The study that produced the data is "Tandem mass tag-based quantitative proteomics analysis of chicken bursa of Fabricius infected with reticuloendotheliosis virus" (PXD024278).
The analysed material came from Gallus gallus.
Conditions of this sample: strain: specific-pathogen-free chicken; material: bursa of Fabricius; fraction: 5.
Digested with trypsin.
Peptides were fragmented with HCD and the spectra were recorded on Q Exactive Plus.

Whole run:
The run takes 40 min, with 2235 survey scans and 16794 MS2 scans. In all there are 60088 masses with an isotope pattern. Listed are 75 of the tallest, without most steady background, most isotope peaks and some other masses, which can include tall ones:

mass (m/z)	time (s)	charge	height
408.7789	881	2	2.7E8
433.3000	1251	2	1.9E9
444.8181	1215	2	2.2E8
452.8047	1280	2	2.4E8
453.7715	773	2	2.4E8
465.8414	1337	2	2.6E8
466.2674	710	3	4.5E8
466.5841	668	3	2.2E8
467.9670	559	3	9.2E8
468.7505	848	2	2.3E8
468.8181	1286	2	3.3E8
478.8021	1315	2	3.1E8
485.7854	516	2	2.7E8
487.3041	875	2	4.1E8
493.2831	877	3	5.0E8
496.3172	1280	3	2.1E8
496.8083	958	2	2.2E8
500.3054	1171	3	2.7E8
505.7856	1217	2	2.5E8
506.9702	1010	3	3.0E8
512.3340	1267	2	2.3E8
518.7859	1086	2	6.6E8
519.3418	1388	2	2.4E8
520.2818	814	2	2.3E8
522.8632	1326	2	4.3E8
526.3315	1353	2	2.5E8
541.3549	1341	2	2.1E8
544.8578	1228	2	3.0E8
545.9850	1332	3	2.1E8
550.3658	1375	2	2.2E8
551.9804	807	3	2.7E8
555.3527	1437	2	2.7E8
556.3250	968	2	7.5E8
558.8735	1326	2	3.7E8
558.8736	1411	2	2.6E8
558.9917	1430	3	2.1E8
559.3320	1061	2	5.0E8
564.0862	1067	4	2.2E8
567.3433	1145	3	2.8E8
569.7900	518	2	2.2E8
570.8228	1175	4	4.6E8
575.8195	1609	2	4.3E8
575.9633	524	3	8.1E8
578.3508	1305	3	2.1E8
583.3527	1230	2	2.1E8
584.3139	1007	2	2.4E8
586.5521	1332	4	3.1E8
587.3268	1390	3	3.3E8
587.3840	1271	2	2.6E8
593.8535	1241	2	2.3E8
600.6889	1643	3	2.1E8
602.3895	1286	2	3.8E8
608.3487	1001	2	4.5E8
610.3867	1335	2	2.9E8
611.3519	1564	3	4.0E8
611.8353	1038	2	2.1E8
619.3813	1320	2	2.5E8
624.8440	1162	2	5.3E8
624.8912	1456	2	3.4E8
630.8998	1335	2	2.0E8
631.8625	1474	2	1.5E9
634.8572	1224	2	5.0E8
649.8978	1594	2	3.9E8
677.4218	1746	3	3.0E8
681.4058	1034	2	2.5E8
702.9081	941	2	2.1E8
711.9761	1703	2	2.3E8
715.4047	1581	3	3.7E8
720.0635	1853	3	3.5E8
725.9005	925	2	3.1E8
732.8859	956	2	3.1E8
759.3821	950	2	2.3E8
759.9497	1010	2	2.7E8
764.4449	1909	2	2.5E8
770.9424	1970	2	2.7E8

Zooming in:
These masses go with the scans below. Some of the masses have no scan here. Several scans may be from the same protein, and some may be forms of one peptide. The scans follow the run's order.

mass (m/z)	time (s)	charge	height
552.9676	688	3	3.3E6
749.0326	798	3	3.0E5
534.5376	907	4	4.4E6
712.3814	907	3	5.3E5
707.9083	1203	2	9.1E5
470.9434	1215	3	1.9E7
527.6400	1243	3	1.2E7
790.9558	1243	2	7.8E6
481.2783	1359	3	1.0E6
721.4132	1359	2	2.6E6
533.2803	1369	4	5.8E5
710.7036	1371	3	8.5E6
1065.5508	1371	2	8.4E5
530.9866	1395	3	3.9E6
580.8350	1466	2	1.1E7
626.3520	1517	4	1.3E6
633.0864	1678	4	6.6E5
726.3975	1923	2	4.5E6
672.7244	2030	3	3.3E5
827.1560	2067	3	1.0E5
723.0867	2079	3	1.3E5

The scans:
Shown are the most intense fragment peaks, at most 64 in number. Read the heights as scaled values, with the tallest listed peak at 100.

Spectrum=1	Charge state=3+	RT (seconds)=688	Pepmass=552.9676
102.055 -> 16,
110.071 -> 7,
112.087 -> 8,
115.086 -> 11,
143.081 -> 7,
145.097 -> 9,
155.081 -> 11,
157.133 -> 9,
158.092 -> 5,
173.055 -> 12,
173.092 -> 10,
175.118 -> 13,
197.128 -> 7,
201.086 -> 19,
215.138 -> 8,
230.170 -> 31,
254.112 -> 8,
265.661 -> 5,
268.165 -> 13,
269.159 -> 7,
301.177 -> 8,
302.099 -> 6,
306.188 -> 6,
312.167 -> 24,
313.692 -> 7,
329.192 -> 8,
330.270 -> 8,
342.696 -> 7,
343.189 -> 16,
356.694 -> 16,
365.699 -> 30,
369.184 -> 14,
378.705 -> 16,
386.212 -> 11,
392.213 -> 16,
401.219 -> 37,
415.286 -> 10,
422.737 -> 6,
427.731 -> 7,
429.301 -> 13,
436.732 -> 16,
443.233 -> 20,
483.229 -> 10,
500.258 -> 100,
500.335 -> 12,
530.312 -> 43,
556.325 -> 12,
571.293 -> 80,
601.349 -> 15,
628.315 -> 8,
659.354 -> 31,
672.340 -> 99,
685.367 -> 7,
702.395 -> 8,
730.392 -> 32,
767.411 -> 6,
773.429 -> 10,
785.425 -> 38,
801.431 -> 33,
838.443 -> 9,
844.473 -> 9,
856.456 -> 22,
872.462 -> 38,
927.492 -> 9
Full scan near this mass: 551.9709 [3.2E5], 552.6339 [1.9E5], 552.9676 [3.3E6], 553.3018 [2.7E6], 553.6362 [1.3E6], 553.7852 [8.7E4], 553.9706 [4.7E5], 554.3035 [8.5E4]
Best candidate: K[+229.1629]GDEAAALTAGGGPGR (75%); [+229.1629]-KGDEAAALTAGGGPGR (25%)
Same sequence; the site is what is uncertain.
Peak identities (top candidate):
- 102.06: Imm-E
- 112.09: Imm-R-NH3
- 115.09: internal AA-CO
- 143.08: internal AA
- 145.10: internal TA-CO
- 155.08: internal GP
- 158.09: y1-NH3+
- 173.06: internal GD
- 173.09: internal TA
- 175.12: y1+
- 197.13: internal LT-H2O
- 201.09: internal EA
- 215.14: internal LT
- 230.17: cleaved tag
- 265.66: b3++
- 302.10: internal GDE
- 312.17: y3-NH3+
- 329.19: y3+
- 330.27: a1+
- 356.69: b5-H2O++
- 365.70: b5++
- 369.18: y4-NH3+
- 386.21: y4+
- 392.21: b6-H2O++
- 401.22: b6++
- 415.29: b2+
- 427.73: b7-H2O++
- 436.73: b7++
- 443.23: y5+
- 483.23: y6-NH3+
- 500.26: y6+
- 530.31: b3+
- 571.29: y7+
- 659.35: b4+
- 672.34: y8+
- 702.40: a5+
- 730.39: b5+
- 767.41: y9-H2O+
- 773.43: a6+
- 785.43: y9+
- 801.43: b6+
- 838.44: y10-H2O+
- 844.47: a7+
- 856.46: y10+
- 872.46: b7+
- 927.49: y11+

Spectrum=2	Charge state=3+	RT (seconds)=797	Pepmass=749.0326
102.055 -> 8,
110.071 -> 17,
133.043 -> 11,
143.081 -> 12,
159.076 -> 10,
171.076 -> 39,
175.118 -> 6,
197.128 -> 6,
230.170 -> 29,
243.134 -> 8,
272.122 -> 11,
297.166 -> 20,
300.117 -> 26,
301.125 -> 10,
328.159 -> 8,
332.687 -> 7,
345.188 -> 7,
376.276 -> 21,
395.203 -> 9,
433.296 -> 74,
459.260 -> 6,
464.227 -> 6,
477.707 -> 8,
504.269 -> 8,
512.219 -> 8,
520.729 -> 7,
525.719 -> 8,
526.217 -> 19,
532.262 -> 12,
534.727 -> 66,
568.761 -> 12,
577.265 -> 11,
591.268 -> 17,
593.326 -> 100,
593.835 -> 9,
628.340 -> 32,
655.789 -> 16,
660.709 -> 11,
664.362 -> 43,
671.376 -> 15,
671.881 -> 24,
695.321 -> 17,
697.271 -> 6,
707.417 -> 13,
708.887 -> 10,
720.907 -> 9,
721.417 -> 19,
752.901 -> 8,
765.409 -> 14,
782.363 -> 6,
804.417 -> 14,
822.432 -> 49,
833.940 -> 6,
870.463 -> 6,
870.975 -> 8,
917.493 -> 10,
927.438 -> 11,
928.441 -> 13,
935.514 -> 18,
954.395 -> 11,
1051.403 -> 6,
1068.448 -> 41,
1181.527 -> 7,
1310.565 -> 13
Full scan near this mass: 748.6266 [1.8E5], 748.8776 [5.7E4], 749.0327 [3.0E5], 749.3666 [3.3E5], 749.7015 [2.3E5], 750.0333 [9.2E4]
Best candidate: unassigned

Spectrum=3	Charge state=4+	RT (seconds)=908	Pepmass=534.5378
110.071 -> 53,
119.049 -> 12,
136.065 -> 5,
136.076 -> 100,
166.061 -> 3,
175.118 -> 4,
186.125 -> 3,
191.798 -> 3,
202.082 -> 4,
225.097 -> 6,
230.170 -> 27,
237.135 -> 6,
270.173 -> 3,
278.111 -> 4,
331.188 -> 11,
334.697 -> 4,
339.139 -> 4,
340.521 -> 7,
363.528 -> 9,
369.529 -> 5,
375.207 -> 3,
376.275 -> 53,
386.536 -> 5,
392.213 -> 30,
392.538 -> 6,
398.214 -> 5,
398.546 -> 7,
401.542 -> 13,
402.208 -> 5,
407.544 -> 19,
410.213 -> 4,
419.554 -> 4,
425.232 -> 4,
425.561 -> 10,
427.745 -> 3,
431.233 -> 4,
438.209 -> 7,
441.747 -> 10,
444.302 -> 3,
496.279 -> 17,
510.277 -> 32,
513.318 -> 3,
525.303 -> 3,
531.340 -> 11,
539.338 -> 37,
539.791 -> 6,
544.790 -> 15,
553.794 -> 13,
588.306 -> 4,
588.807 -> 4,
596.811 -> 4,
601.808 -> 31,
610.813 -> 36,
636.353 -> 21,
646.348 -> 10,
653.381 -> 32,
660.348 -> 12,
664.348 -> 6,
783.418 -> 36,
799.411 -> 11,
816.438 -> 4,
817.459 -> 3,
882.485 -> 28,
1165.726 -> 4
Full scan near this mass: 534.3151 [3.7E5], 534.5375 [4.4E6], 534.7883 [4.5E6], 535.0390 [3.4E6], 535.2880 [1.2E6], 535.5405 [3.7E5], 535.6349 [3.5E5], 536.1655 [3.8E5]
Best candidate: [+229.1629]-LTSHDVHSNVYNYK[+229.1629] (99%)
Peak identities:
- 110.07: Imm-H
- 136.08: Imm-Y
- 202.08: internal SN
- 225.10: internal SH
- 230.17: cleaved tag
- 237.14: internal VH
- 270.17: y2++
- 278.11: internal YN
- 334.70: b4++
- 339.14: internal HSN
- 340.52: b7+++
- 369.53: b8+++
- 376.28: y1+
- 392.21: b5++
- 407.54: b9+++
- 438.21: internal VHSN
- 441.75: b6++
- 444.30: b2+
- 510.28: b7++
- 513.32: b3-H2O+
- 539.34: y2+
- 544.79: b8-H2O++
- 553.79: b8++
- 601.81: b9-H2O++
- 610.81: b9++
- 636.35: y3-NH3+
- 653.38: y3+
- 660.35: b10++
- 783.42: b5+
- 799.41: y4-NH3+
- 816.44: y4+
- 882.49: b6+

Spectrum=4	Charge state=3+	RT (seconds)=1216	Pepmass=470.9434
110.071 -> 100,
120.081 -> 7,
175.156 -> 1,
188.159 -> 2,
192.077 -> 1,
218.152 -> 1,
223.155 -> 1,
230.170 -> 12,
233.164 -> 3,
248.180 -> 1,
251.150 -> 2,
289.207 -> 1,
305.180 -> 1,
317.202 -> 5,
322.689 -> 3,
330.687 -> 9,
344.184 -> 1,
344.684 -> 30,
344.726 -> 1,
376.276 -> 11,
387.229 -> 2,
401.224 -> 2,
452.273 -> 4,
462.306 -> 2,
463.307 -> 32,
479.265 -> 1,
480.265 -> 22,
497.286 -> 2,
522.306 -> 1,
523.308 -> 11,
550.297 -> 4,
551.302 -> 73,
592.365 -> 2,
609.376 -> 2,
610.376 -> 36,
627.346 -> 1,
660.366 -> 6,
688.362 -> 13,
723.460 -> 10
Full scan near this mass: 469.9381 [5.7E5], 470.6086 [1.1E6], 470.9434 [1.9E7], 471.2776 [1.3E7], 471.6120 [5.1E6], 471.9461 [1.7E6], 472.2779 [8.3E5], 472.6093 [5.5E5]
Best candidate: [+229.1629]-SYAHLFSK[+229.1629] (99%)
Peak identities:
- 110.07: Imm-H
- 120.08: Imm-F
- 223.16: y2-H2O++
- 230.17: cleaved tag
- 251.15: internal HL
- 289.21: a1+
- 317.20: b1+
- 344.68: b4++
- 376.28: y1+
- 401.22: b5++
- 452.27: a2+
- 463.31: y2+
- 480.27: b2+
- 523.31: a3+
- 551.30: b3+
- 592.37: y3-H2O+
- 610.38: y3+
- 660.37: a4+
- 688.36: b4+
- 723.46: y4+

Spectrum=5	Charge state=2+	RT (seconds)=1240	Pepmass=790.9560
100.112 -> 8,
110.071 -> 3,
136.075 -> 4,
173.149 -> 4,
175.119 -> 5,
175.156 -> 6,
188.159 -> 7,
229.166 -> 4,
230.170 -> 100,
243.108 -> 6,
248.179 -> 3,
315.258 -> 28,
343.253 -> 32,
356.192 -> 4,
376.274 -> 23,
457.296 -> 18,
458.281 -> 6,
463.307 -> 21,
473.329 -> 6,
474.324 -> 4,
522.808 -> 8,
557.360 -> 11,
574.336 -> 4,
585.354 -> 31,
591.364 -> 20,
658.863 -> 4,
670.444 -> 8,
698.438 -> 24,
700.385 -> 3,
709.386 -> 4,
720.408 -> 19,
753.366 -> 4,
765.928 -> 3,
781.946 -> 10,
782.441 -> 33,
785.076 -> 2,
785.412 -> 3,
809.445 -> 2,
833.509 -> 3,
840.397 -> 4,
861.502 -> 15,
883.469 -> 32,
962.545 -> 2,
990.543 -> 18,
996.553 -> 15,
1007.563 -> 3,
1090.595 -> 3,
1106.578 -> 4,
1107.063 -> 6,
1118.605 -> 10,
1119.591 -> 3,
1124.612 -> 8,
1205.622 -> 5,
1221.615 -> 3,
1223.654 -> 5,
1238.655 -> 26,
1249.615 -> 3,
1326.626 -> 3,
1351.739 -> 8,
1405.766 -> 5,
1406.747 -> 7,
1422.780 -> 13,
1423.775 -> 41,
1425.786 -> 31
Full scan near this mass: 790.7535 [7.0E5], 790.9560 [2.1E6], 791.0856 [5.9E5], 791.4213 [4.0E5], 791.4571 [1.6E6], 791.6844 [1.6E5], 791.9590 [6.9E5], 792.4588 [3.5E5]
Best candidate: [+229.1629]-INQLYEQSK[+229.1629] (99%)
Peak identities:
- 136.08: Imm-Y
- 230.17: cleaved tag
- 243.11: internal NQ
- 315.26: a1+
- 343.25: b1+
- 356.19: internal NQL
- 376.27: y1+
- 457.30: b2+
- 463.31: y2+
- 557.36: a3+
- 574.34: y3-NH3+
- 585.35: b3+
- 591.36: y3+
- 670.44: a4+
- 698.44: b4+
- 720.41: y4+
- 781.95: precursor-H2O++
- 782.44: precursor-NH3++
- 833.51: a5+
- 861.50: b5+
- 883.47: y5+
- 962.55: a6+
- 990.54: b6+
- 996.55: y6+
- 1118.61: b7+
- 1124.61: y7+
- 1238.66: y8+

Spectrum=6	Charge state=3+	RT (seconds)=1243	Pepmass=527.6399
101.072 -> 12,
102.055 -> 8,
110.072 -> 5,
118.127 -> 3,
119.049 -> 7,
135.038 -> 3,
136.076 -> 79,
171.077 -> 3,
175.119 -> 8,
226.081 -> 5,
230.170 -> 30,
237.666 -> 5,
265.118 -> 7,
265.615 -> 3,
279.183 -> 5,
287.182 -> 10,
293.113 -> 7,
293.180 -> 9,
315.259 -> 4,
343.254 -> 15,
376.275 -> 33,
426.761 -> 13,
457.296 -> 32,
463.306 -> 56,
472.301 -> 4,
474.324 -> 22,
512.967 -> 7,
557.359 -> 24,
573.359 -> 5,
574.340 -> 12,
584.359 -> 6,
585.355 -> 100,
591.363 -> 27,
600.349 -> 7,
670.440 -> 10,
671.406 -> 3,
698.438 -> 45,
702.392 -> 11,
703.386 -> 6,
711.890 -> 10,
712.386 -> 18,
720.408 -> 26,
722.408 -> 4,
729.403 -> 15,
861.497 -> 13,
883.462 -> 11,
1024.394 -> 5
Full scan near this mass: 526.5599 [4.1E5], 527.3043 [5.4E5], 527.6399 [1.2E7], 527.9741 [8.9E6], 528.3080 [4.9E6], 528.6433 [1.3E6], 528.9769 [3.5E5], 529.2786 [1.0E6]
Same neutral mass as scan 5, in a different charge state and at about the same time. Shared peaks include scan 5's b3+, b4+, b5+, y1+, y2+, y3+, y4+ and y5+.
Best candidate: [+229.1629]-INQLYEQSK[+229.1629] (99%)
Peak identities:
- 101.07: Imm-Q
- 102.06: Imm-E
- 136.08: Imm-Y
- 230.17: cleaved tag
- 265.12: internal YE-CO
- 287.18: y3-H2O++
- 293.11: internal YE
- 315.26: a1+
- 343.25: b1+
- 376.28: y1+
- 457.30: b2+
- 463.31: y2+
- 557.36: a3+
- 573.36: y3-H2O+
- 574.34: y3-NH3+
- 585.36: b3+
- 591.36: y3+
- 670.44: a4+
- 698.44: b4+
- 702.39: y4-H2O+
- 703.39: y4-NH3+
- 720.41: y4+
- 861.50: b5+
- 883.46: y5+

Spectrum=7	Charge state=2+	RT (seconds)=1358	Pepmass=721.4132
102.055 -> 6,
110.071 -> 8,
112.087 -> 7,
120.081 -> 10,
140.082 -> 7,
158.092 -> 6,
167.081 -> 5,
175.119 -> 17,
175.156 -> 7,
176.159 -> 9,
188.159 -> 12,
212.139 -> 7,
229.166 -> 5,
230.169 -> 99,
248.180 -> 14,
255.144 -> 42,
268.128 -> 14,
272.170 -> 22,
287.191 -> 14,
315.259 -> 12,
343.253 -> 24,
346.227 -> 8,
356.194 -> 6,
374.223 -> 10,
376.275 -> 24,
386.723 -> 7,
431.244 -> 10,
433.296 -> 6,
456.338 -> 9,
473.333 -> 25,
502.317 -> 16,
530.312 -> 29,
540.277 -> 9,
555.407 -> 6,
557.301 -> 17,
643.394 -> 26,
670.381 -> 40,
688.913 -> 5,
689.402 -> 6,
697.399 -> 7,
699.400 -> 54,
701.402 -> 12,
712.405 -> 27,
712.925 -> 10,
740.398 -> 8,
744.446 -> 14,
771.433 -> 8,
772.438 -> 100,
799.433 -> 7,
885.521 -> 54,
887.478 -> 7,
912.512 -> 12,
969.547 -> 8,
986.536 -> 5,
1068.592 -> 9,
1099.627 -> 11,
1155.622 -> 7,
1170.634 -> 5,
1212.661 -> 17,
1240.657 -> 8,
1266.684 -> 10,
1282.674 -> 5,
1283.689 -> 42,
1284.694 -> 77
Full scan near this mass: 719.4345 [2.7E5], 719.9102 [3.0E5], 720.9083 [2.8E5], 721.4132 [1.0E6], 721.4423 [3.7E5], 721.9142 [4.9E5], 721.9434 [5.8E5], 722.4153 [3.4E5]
Best candidate: [+229.1629]-GSGVLELPSTPR (99%)
Peak identities:
- 102.06: Imm-E
- 112.09: Imm-R-NH3
- 158.09: y1-NH3+
- 175.12: y1+
- 230.17: cleaved tag
- 255.14: y2-NH3+
- 272.17: y2+
- 287.19: b1+
- 346.23: a2+
- 356.19: y3-NH3+
- 374.22: b2+
- 431.24: b3+
- 502.32: a4+
- 530.31: b4+
- 540.28: y5-NH3+
- 557.30: y5+
- 643.39: b5+
- 670.38: y6+
- 712.41: precursor-H2O++
- 744.45: a6+
- 772.44: b6+
- 799.43: y7+
- 885.52: b7+
- 912.51: y8+
- 1068.59: y10+
- 1155.62: y11+

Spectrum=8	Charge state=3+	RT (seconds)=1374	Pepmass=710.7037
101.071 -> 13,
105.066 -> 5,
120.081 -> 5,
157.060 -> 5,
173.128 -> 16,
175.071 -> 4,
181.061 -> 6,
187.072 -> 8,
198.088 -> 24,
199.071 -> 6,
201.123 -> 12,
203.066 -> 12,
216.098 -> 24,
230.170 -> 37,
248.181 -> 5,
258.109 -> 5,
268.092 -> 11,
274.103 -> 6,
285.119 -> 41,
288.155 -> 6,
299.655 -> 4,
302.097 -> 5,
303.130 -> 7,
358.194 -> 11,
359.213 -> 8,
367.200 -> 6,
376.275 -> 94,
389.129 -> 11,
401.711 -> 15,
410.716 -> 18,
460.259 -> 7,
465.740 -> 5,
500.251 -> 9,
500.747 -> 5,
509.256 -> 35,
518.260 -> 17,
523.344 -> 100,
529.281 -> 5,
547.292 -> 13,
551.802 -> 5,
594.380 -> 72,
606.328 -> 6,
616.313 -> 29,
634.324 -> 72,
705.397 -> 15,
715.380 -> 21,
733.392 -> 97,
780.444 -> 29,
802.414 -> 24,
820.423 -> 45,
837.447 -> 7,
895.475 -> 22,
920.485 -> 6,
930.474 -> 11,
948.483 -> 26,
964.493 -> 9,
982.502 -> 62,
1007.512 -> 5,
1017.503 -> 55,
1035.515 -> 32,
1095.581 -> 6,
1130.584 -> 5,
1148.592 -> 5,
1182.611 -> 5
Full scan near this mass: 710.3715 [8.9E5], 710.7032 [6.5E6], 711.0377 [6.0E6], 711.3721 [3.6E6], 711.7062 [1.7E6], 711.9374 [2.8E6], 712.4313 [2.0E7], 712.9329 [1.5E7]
Best candidate: [+229.1629]-ETSSVSQSISDADAFK[+229.1629] (99%)
Peak identities:
- 101.07: Imm-Q
- 120.08: Imm-F
- 157.06: internal SS-H2O
- 173.13: internal SI-CO
- 175.07: internal SS
- 187.07: internal DA
- 198.09: internal SQ-H2O
- 201.12: internal SI
- 203.07: internal SD
- 216.10: internal SQ
- 230.17: cleaved tag
- 258.11: internal ADA
- 274.10: internal SDA
- 285.12: internal SQS-H2O
- 288.16: internal SIS
- 302.10: internal DAD
- 303.13: internal SQS
- 359.21: b1+
- 376.28: y1+
- 389.13: internal SDAD
- 460.26: b2+
- 523.34: y2+
- 529.28: b3-H2O+
- 547.29: b3+
- 594.38: y3+
- 606.33: a4+
- 616.31: b4-H2O+
- 634.32: b4+
- 705.40: a5+
- 715.38: b5-H2O+
- 733.39: b5+
- 780.44: y5+
- 802.41: b6-H2O+
- 820.42: b6+
- 895.48: y6+
- 920.49: a7+
- 930.47: b7-H2O+
- 948.48: b7+
- 964.49: y7-H2O+
- 982.50: y7+
- 1007.51: a8+
- 1017.50: b8-H2O+
- 1035.52: b8+
- 1095.58: y8+
- 1130.58: b9-H2O+
- 1148.59: b9+
- 1182.61: y9+

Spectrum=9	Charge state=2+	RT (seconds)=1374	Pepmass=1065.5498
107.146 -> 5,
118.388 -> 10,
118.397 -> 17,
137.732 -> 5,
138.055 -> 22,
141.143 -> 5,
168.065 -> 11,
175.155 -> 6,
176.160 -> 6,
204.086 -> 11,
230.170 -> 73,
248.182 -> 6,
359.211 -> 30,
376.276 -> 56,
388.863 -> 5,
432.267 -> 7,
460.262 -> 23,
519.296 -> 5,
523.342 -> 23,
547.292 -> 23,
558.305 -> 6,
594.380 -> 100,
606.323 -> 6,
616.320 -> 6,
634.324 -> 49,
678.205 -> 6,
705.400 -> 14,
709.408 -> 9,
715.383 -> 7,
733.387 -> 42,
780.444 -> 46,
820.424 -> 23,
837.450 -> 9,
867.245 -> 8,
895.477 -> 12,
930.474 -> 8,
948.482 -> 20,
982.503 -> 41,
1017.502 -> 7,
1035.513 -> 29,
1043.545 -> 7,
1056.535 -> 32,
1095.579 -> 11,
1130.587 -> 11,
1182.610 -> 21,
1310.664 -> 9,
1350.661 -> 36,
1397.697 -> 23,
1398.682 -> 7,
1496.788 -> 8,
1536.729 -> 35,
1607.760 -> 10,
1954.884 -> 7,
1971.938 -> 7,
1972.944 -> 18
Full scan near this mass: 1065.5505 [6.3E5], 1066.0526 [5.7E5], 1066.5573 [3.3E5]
The same neutral mass as scan 8, in a different charge state and at about the same time. Recurring here: that scan's y1+, y2+, y3+, y5+, y6+, y7+, y8+ and y9+.
Best candidate: [+229.1629]-ETSSVSQSISDADAFK[+229.1629] (99%)
Peak identities:
- 230.17: cleaved tag
- 359.21: b1+
- 376.28: y1+
- 432.27: a2+
- 460.26: b2+
- 519.30: a3+
- 523.34: y2+
- 547.29: b3+
- 594.38: y3+
- 616.32: b4-H2O+
- 634.32: b4+
- 705.40: a5+
- 709.41: y4+
- 715.38: b5-H2O+
- 733.39: b5+
- 780.44: y5+
- 820.42: b6+
- 895.48: y6+
- 930.47: b7-H2O+
- 948.48: b7+
- 982.50: y7+
- 1017.50: b8-H2O+
- 1035.51: b8+
- 1056.54: precursor-H2O++
- 1095.58: y8+
- 1130.59: b9-H2O+
- 1182.61: y9+
- 1310.66: y10+
- 1350.66: b11+
- 1397.70: y11+
- 1496.79: y12+
- 1536.73: b13+
- 1607.76: b14+

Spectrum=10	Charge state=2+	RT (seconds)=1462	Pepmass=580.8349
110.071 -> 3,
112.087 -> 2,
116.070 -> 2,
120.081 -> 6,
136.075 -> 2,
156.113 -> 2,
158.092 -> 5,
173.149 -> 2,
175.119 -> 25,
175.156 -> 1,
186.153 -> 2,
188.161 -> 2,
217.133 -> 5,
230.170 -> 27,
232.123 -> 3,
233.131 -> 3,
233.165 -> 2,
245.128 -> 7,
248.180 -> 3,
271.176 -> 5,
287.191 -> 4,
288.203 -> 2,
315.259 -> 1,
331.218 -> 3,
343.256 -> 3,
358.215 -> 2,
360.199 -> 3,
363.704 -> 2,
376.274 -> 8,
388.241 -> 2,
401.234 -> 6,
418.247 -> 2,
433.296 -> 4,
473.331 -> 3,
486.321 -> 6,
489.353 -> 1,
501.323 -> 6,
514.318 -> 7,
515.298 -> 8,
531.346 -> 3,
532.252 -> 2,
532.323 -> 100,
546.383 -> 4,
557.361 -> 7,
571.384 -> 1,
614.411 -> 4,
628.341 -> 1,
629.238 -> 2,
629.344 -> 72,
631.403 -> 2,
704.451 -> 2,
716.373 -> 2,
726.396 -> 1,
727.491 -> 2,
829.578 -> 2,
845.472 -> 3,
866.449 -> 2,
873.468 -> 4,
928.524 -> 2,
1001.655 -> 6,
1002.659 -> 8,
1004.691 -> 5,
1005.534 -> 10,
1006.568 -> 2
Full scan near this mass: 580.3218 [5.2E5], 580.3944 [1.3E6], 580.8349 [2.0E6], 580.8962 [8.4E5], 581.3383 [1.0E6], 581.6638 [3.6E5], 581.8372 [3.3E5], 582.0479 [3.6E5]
Best candidate: [+229.1629]-GGGIDPFLR (99%)
Peak identities:
- 112.09: Imm-R-NH3
- 120.08: Imm-F
- 158.09: y1-NH3+
- 175.12: y1+
- 217.13: internal PF-CO
- 230.17: cleaved tag
- 245.13: internal PF
- 271.18: y2-NH3+
- 287.19: b1+
- 288.20: y2+
- 358.22: internal PFL
- 401.23: b3+
- 418.25: y3-NH3+
- 486.32: a4+
- 514.32: b4+
- 515.30: y4-NH3+
- 532.32: y4+
- 629.34: b5+
- 726.40: b6+
- 845.47: a7+
- 873.47: b7+
Probably mixed in: [+229.1629]-TGLIIGK[+229.1629] (2+), giving y1+ 376.27, b2+ 388.24, y2+ 433.30, b3+ 501.32, y3+ 546.38, b4+ 614.41, b5+ 727.49

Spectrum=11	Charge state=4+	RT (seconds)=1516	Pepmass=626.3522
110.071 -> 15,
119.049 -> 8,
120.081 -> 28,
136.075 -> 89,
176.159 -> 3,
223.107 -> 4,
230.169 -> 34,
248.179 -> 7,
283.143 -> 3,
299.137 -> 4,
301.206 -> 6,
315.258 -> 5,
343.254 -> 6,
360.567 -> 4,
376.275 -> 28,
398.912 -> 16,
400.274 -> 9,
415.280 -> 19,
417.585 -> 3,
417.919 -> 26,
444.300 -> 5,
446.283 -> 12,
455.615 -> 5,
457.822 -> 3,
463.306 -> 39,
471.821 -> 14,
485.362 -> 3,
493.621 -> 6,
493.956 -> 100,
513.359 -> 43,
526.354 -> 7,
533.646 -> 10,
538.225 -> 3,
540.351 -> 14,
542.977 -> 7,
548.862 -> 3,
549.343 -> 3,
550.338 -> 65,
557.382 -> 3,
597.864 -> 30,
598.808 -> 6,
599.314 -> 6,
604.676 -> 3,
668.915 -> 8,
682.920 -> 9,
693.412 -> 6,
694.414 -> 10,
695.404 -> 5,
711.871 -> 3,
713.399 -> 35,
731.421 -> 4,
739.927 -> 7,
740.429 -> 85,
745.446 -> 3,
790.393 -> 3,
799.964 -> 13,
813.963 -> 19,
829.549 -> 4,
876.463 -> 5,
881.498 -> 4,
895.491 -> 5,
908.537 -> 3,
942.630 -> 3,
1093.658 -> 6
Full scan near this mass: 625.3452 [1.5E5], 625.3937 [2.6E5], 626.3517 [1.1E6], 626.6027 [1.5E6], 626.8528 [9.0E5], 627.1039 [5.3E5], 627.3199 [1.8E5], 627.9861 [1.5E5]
Best candidate: [+229.1629]-IK[+229.1629]EIHDGLDFYYSSK[+229.1629] (99%)
Peak identities:
- 110.07: Imm-H
- 120.08: Imm-F
- 136.08: Imm-Y
- 230.17: cleaved tag
- 315.26: a1+
- 343.25: b1+
- 360.57: b5+++
- 376.28: y1+
- 398.91: b6+++
- 415.28: b3++
- 417.92: b7+++
- 446.28: y2-NH3+
- 455.62: b8+++
- 463.31: y2+
- 471.82: b4++
- 493.96: b9+++
- 540.35: b5++
- 542.98: b10+++
- 550.34: y3+
- 597.86: b6++
- 682.92: b8++
- 713.40: y4+
- 731.42: b9-H2O++
- 740.43: b9++
- 813.96: b10++
- 829.55: b3+
- 876.46: y5+
- 895.49: b11++
- 942.63: b4+

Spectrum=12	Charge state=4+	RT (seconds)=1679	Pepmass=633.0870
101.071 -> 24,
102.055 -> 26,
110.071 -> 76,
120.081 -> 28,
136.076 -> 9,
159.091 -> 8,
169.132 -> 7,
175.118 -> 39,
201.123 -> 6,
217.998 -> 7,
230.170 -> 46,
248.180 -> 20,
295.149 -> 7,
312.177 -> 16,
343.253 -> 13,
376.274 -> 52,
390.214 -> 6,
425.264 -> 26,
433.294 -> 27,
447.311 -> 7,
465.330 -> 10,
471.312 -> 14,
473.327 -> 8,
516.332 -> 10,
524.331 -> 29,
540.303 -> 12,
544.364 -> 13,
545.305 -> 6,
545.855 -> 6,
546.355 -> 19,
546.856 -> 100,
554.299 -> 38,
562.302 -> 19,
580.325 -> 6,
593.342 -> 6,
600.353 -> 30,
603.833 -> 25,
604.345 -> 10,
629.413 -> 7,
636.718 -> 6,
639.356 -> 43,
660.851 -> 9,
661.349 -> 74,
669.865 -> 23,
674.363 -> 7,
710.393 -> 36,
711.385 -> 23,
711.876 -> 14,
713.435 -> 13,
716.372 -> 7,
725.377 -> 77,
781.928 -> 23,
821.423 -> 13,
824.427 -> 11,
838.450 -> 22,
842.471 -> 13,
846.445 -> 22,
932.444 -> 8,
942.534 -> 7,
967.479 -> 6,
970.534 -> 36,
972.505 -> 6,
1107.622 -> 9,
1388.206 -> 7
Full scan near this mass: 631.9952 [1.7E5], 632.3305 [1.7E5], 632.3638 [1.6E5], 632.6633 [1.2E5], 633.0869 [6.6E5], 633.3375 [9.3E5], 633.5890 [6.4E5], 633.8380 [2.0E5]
Best candidate: [+229.1629]-LQELEQHVDQLEQADVLHR (99%)
Peak identities:
- 101.07: Imm-Q
- 102.06: Imm-E
- 110.07: Imm-H
- 175.12: y1+
- 230.17: cleaved tag
- 295.15: y2-NH3+
- 312.18: y2+
- 343.25: b1+
- 425.26: y3+
- 471.31: b2+
- 524.33: y4+
- 545.31: b7-H2O++
- 554.30: b7++
- 600.35: b3+
- 603.83: b8++
- 639.36: y5+
- 661.35: b9++
- 710.39: y6+
- 711.88: y12++
- 713.44: b4+
- 716.37: b10-H2O++
- 725.38: b10++
- 781.93: b11++
- 821.42: y7-NH3+
- 838.45: y7+
- 842.47: b5+
- 846.45: b12++
- 967.48: y8+
- 970.53: b6+

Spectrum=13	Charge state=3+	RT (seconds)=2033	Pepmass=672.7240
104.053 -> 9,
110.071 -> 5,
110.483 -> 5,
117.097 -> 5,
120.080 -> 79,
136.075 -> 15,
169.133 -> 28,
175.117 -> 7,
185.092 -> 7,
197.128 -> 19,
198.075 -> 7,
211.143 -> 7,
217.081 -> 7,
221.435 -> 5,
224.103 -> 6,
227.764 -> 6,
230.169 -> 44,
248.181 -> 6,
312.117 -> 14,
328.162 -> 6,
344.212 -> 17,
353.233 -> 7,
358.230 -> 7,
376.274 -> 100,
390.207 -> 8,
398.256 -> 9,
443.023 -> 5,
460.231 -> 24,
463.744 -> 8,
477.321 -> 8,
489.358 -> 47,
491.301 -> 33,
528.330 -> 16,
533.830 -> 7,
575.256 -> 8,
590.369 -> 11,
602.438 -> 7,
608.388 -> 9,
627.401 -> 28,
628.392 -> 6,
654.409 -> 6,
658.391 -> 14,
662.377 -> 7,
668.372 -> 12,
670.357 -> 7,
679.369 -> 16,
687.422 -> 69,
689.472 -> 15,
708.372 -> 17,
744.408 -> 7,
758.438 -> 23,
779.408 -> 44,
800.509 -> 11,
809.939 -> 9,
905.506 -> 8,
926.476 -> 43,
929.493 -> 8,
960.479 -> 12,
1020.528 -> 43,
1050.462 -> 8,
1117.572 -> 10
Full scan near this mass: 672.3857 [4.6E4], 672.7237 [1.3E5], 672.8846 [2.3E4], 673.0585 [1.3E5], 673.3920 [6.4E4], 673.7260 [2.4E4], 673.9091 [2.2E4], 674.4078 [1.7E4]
Best candidate: [+229.1629]-QGIVMFDPVIPVDK[+229.1629] (99%)
Peak identities:
- 104.05: Imm-M
- 120.08: Imm-F
- 169.13: internal PV-CO
- 197.13: internal PV
- 211.14: internal IP
- 230.17: cleaved tag
- 344.21: y4++
- 358.23: b1+
- 376.27: y1+
- 491.30: y2+
- 528.33: b3+
- 590.37: y3+
- 627.40: b4+
- 687.42: y4+
- 758.44: b5+
- 800.51: y5+
- 905.51: b6+
- 1020.53: b7+
- 1117.57: b8+

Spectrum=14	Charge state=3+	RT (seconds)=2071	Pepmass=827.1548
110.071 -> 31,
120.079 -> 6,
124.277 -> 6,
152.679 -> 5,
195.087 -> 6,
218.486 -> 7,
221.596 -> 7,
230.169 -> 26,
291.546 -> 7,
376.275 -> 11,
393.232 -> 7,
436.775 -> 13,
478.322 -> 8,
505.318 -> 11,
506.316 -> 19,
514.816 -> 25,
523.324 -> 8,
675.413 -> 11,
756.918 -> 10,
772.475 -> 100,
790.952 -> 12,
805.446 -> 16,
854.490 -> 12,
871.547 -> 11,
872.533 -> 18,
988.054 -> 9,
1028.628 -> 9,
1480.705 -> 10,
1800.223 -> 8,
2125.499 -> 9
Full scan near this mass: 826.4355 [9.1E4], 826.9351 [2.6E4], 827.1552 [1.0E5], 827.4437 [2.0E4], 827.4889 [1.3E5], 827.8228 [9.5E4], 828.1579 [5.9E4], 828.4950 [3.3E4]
Best candidate: [+229.1629]-YIPAVVVGVVGMGHVPGIEK[+229.1629] (90%)
Peak identities:
- 110.07: Imm-H
- 195.09: internal GH
- 230.17: cleaved tag
- 376.28: y1+
- 393.23: b1+
- 478.32: a2+
- 505.32: y2+
- 506.32: b2+
- 523.32: internal PAVVVG
- 675.41: y4+
- 772.48: y5+
- 854.49: b15++
- 871.55: y6+
- 872.53: b6+
- 1028.63: b8+

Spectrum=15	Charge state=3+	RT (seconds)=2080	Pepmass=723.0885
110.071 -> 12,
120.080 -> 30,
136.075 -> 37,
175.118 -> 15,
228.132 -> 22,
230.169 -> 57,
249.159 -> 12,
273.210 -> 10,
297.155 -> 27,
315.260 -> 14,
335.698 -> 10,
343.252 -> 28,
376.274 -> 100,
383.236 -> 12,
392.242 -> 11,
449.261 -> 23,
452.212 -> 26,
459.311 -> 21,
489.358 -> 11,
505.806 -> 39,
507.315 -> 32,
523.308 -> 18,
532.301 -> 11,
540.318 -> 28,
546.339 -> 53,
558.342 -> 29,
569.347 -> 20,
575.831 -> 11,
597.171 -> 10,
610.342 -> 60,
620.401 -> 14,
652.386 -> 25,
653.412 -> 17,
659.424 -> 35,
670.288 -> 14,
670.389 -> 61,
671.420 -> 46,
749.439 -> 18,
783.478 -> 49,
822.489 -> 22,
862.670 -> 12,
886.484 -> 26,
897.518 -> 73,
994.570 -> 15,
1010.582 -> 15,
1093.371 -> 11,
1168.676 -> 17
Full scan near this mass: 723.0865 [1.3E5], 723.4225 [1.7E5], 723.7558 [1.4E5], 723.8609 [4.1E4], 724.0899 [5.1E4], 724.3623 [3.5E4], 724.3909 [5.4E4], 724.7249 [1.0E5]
Best candidate: [+229.1629]-LPETINLSALYLSM[+15.9949]K[+229.1629] (99%)
Peak identities:
- 136.08: Imm-Y
- 228.13: internal IN
- 230.17: cleaved tag
- 315.26: a1+
- 343.25: b1+
- 376.27: y1+
- 459.31: y2-CH4SO+
- 523.31: y2+
- 546.34: y3-CH4SO+
- 569.35: b3+
- 610.34: y3+
- 652.39: b4-H2O+
- 659.42: y4-CH4SO+
- 670.39: b4+
- 783.48: b5+
- 822.49: y5-CH4SO+
- 886.48: y5+
- 897.52: b6+
- 1168.68: b9+

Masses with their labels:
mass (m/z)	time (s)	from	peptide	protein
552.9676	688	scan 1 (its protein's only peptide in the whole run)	K[+229.1629]GDEAAALTAGGGPGR (site uncertain)	MTDH (rests on one peptide)
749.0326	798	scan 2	unknown	-
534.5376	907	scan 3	[+229.1629]-LTSHDVHSNVYNYK[+229.1629]	NMD3
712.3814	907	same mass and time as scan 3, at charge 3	[+229.1629]-LTSHDVHSNVYNYK[+229.1629]	NMD3
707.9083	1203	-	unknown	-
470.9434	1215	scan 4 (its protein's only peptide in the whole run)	[+229.1629]-SYAHLFSK[+229.1629]	UBA2 (rests on one peptide)
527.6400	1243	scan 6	[+229.1629]-INQLYEQSK[+229.1629]	FERMT2
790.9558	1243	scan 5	[+229.1629]-INQLYEQSK[+229.1629]	FERMT2
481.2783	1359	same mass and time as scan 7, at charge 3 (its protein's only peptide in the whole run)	[+229.1629]-GSGVLELPSTPR	GTF3C5 (rests on one peptide)
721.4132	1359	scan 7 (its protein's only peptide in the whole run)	[+229.1629]-GSGVLELPSTPR	GTF3C5 (rests on one peptide)
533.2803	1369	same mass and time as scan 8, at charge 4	[+229.1629]-ETSSVSQSISDADAFK[+229.1629]	TraB domain-containing protein (Q5F403)
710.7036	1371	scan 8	[+229.1629]-ETSSVSQSISDADAFK[+229.1629]	TraB domain-containing protein (Q5F403)
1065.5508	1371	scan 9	[+229.1629]-ETSSVSQSISDADAFK[+229.1629]	TraB domain-containing protein (Q5F403)
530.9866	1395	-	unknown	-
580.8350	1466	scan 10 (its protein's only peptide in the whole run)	[+229.1629]-GGGIDPFLR	EPX (rests on one peptide)
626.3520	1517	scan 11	[+229.1629]-IK[+229.1629]EIHDGLDFYYSSK[+229.1629]	NMD3
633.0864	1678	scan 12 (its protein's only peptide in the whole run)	[+229.1629]-LQELEQHVDQLEQADVLHR	Laminin subunit beta-1 (A0A8V0ZS43) (rests on one peptide)
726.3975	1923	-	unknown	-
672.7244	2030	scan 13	[+229.1629]-QGIVMFDPVIPVDK[+229.1629]	GGA3
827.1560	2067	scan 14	[+229.1629]-YIPAVVVGVVGMGHVPGIEK[+229.1629]	TraB domain-containing protein (Q5F403)
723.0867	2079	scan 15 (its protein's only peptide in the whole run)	[+229.1629]-LPETINLSALYLSM[+15.9949]K[+229.1629]	PLEK (rests on one peptide)

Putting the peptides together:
- Scans 3 and 11: 2 peptides of 60S ribosomal export protein NMD3 (NMD3, E1BTL9). These scans cover residues 188-202 and 226-239 of its 504 residues.
- Scans 8, 9 and 14: 2 peptides of TraB domain-containing protein (RCJMB04_3p9, Q5F403). These scans cover residues 26-41 and 284-303 of its 374 residues.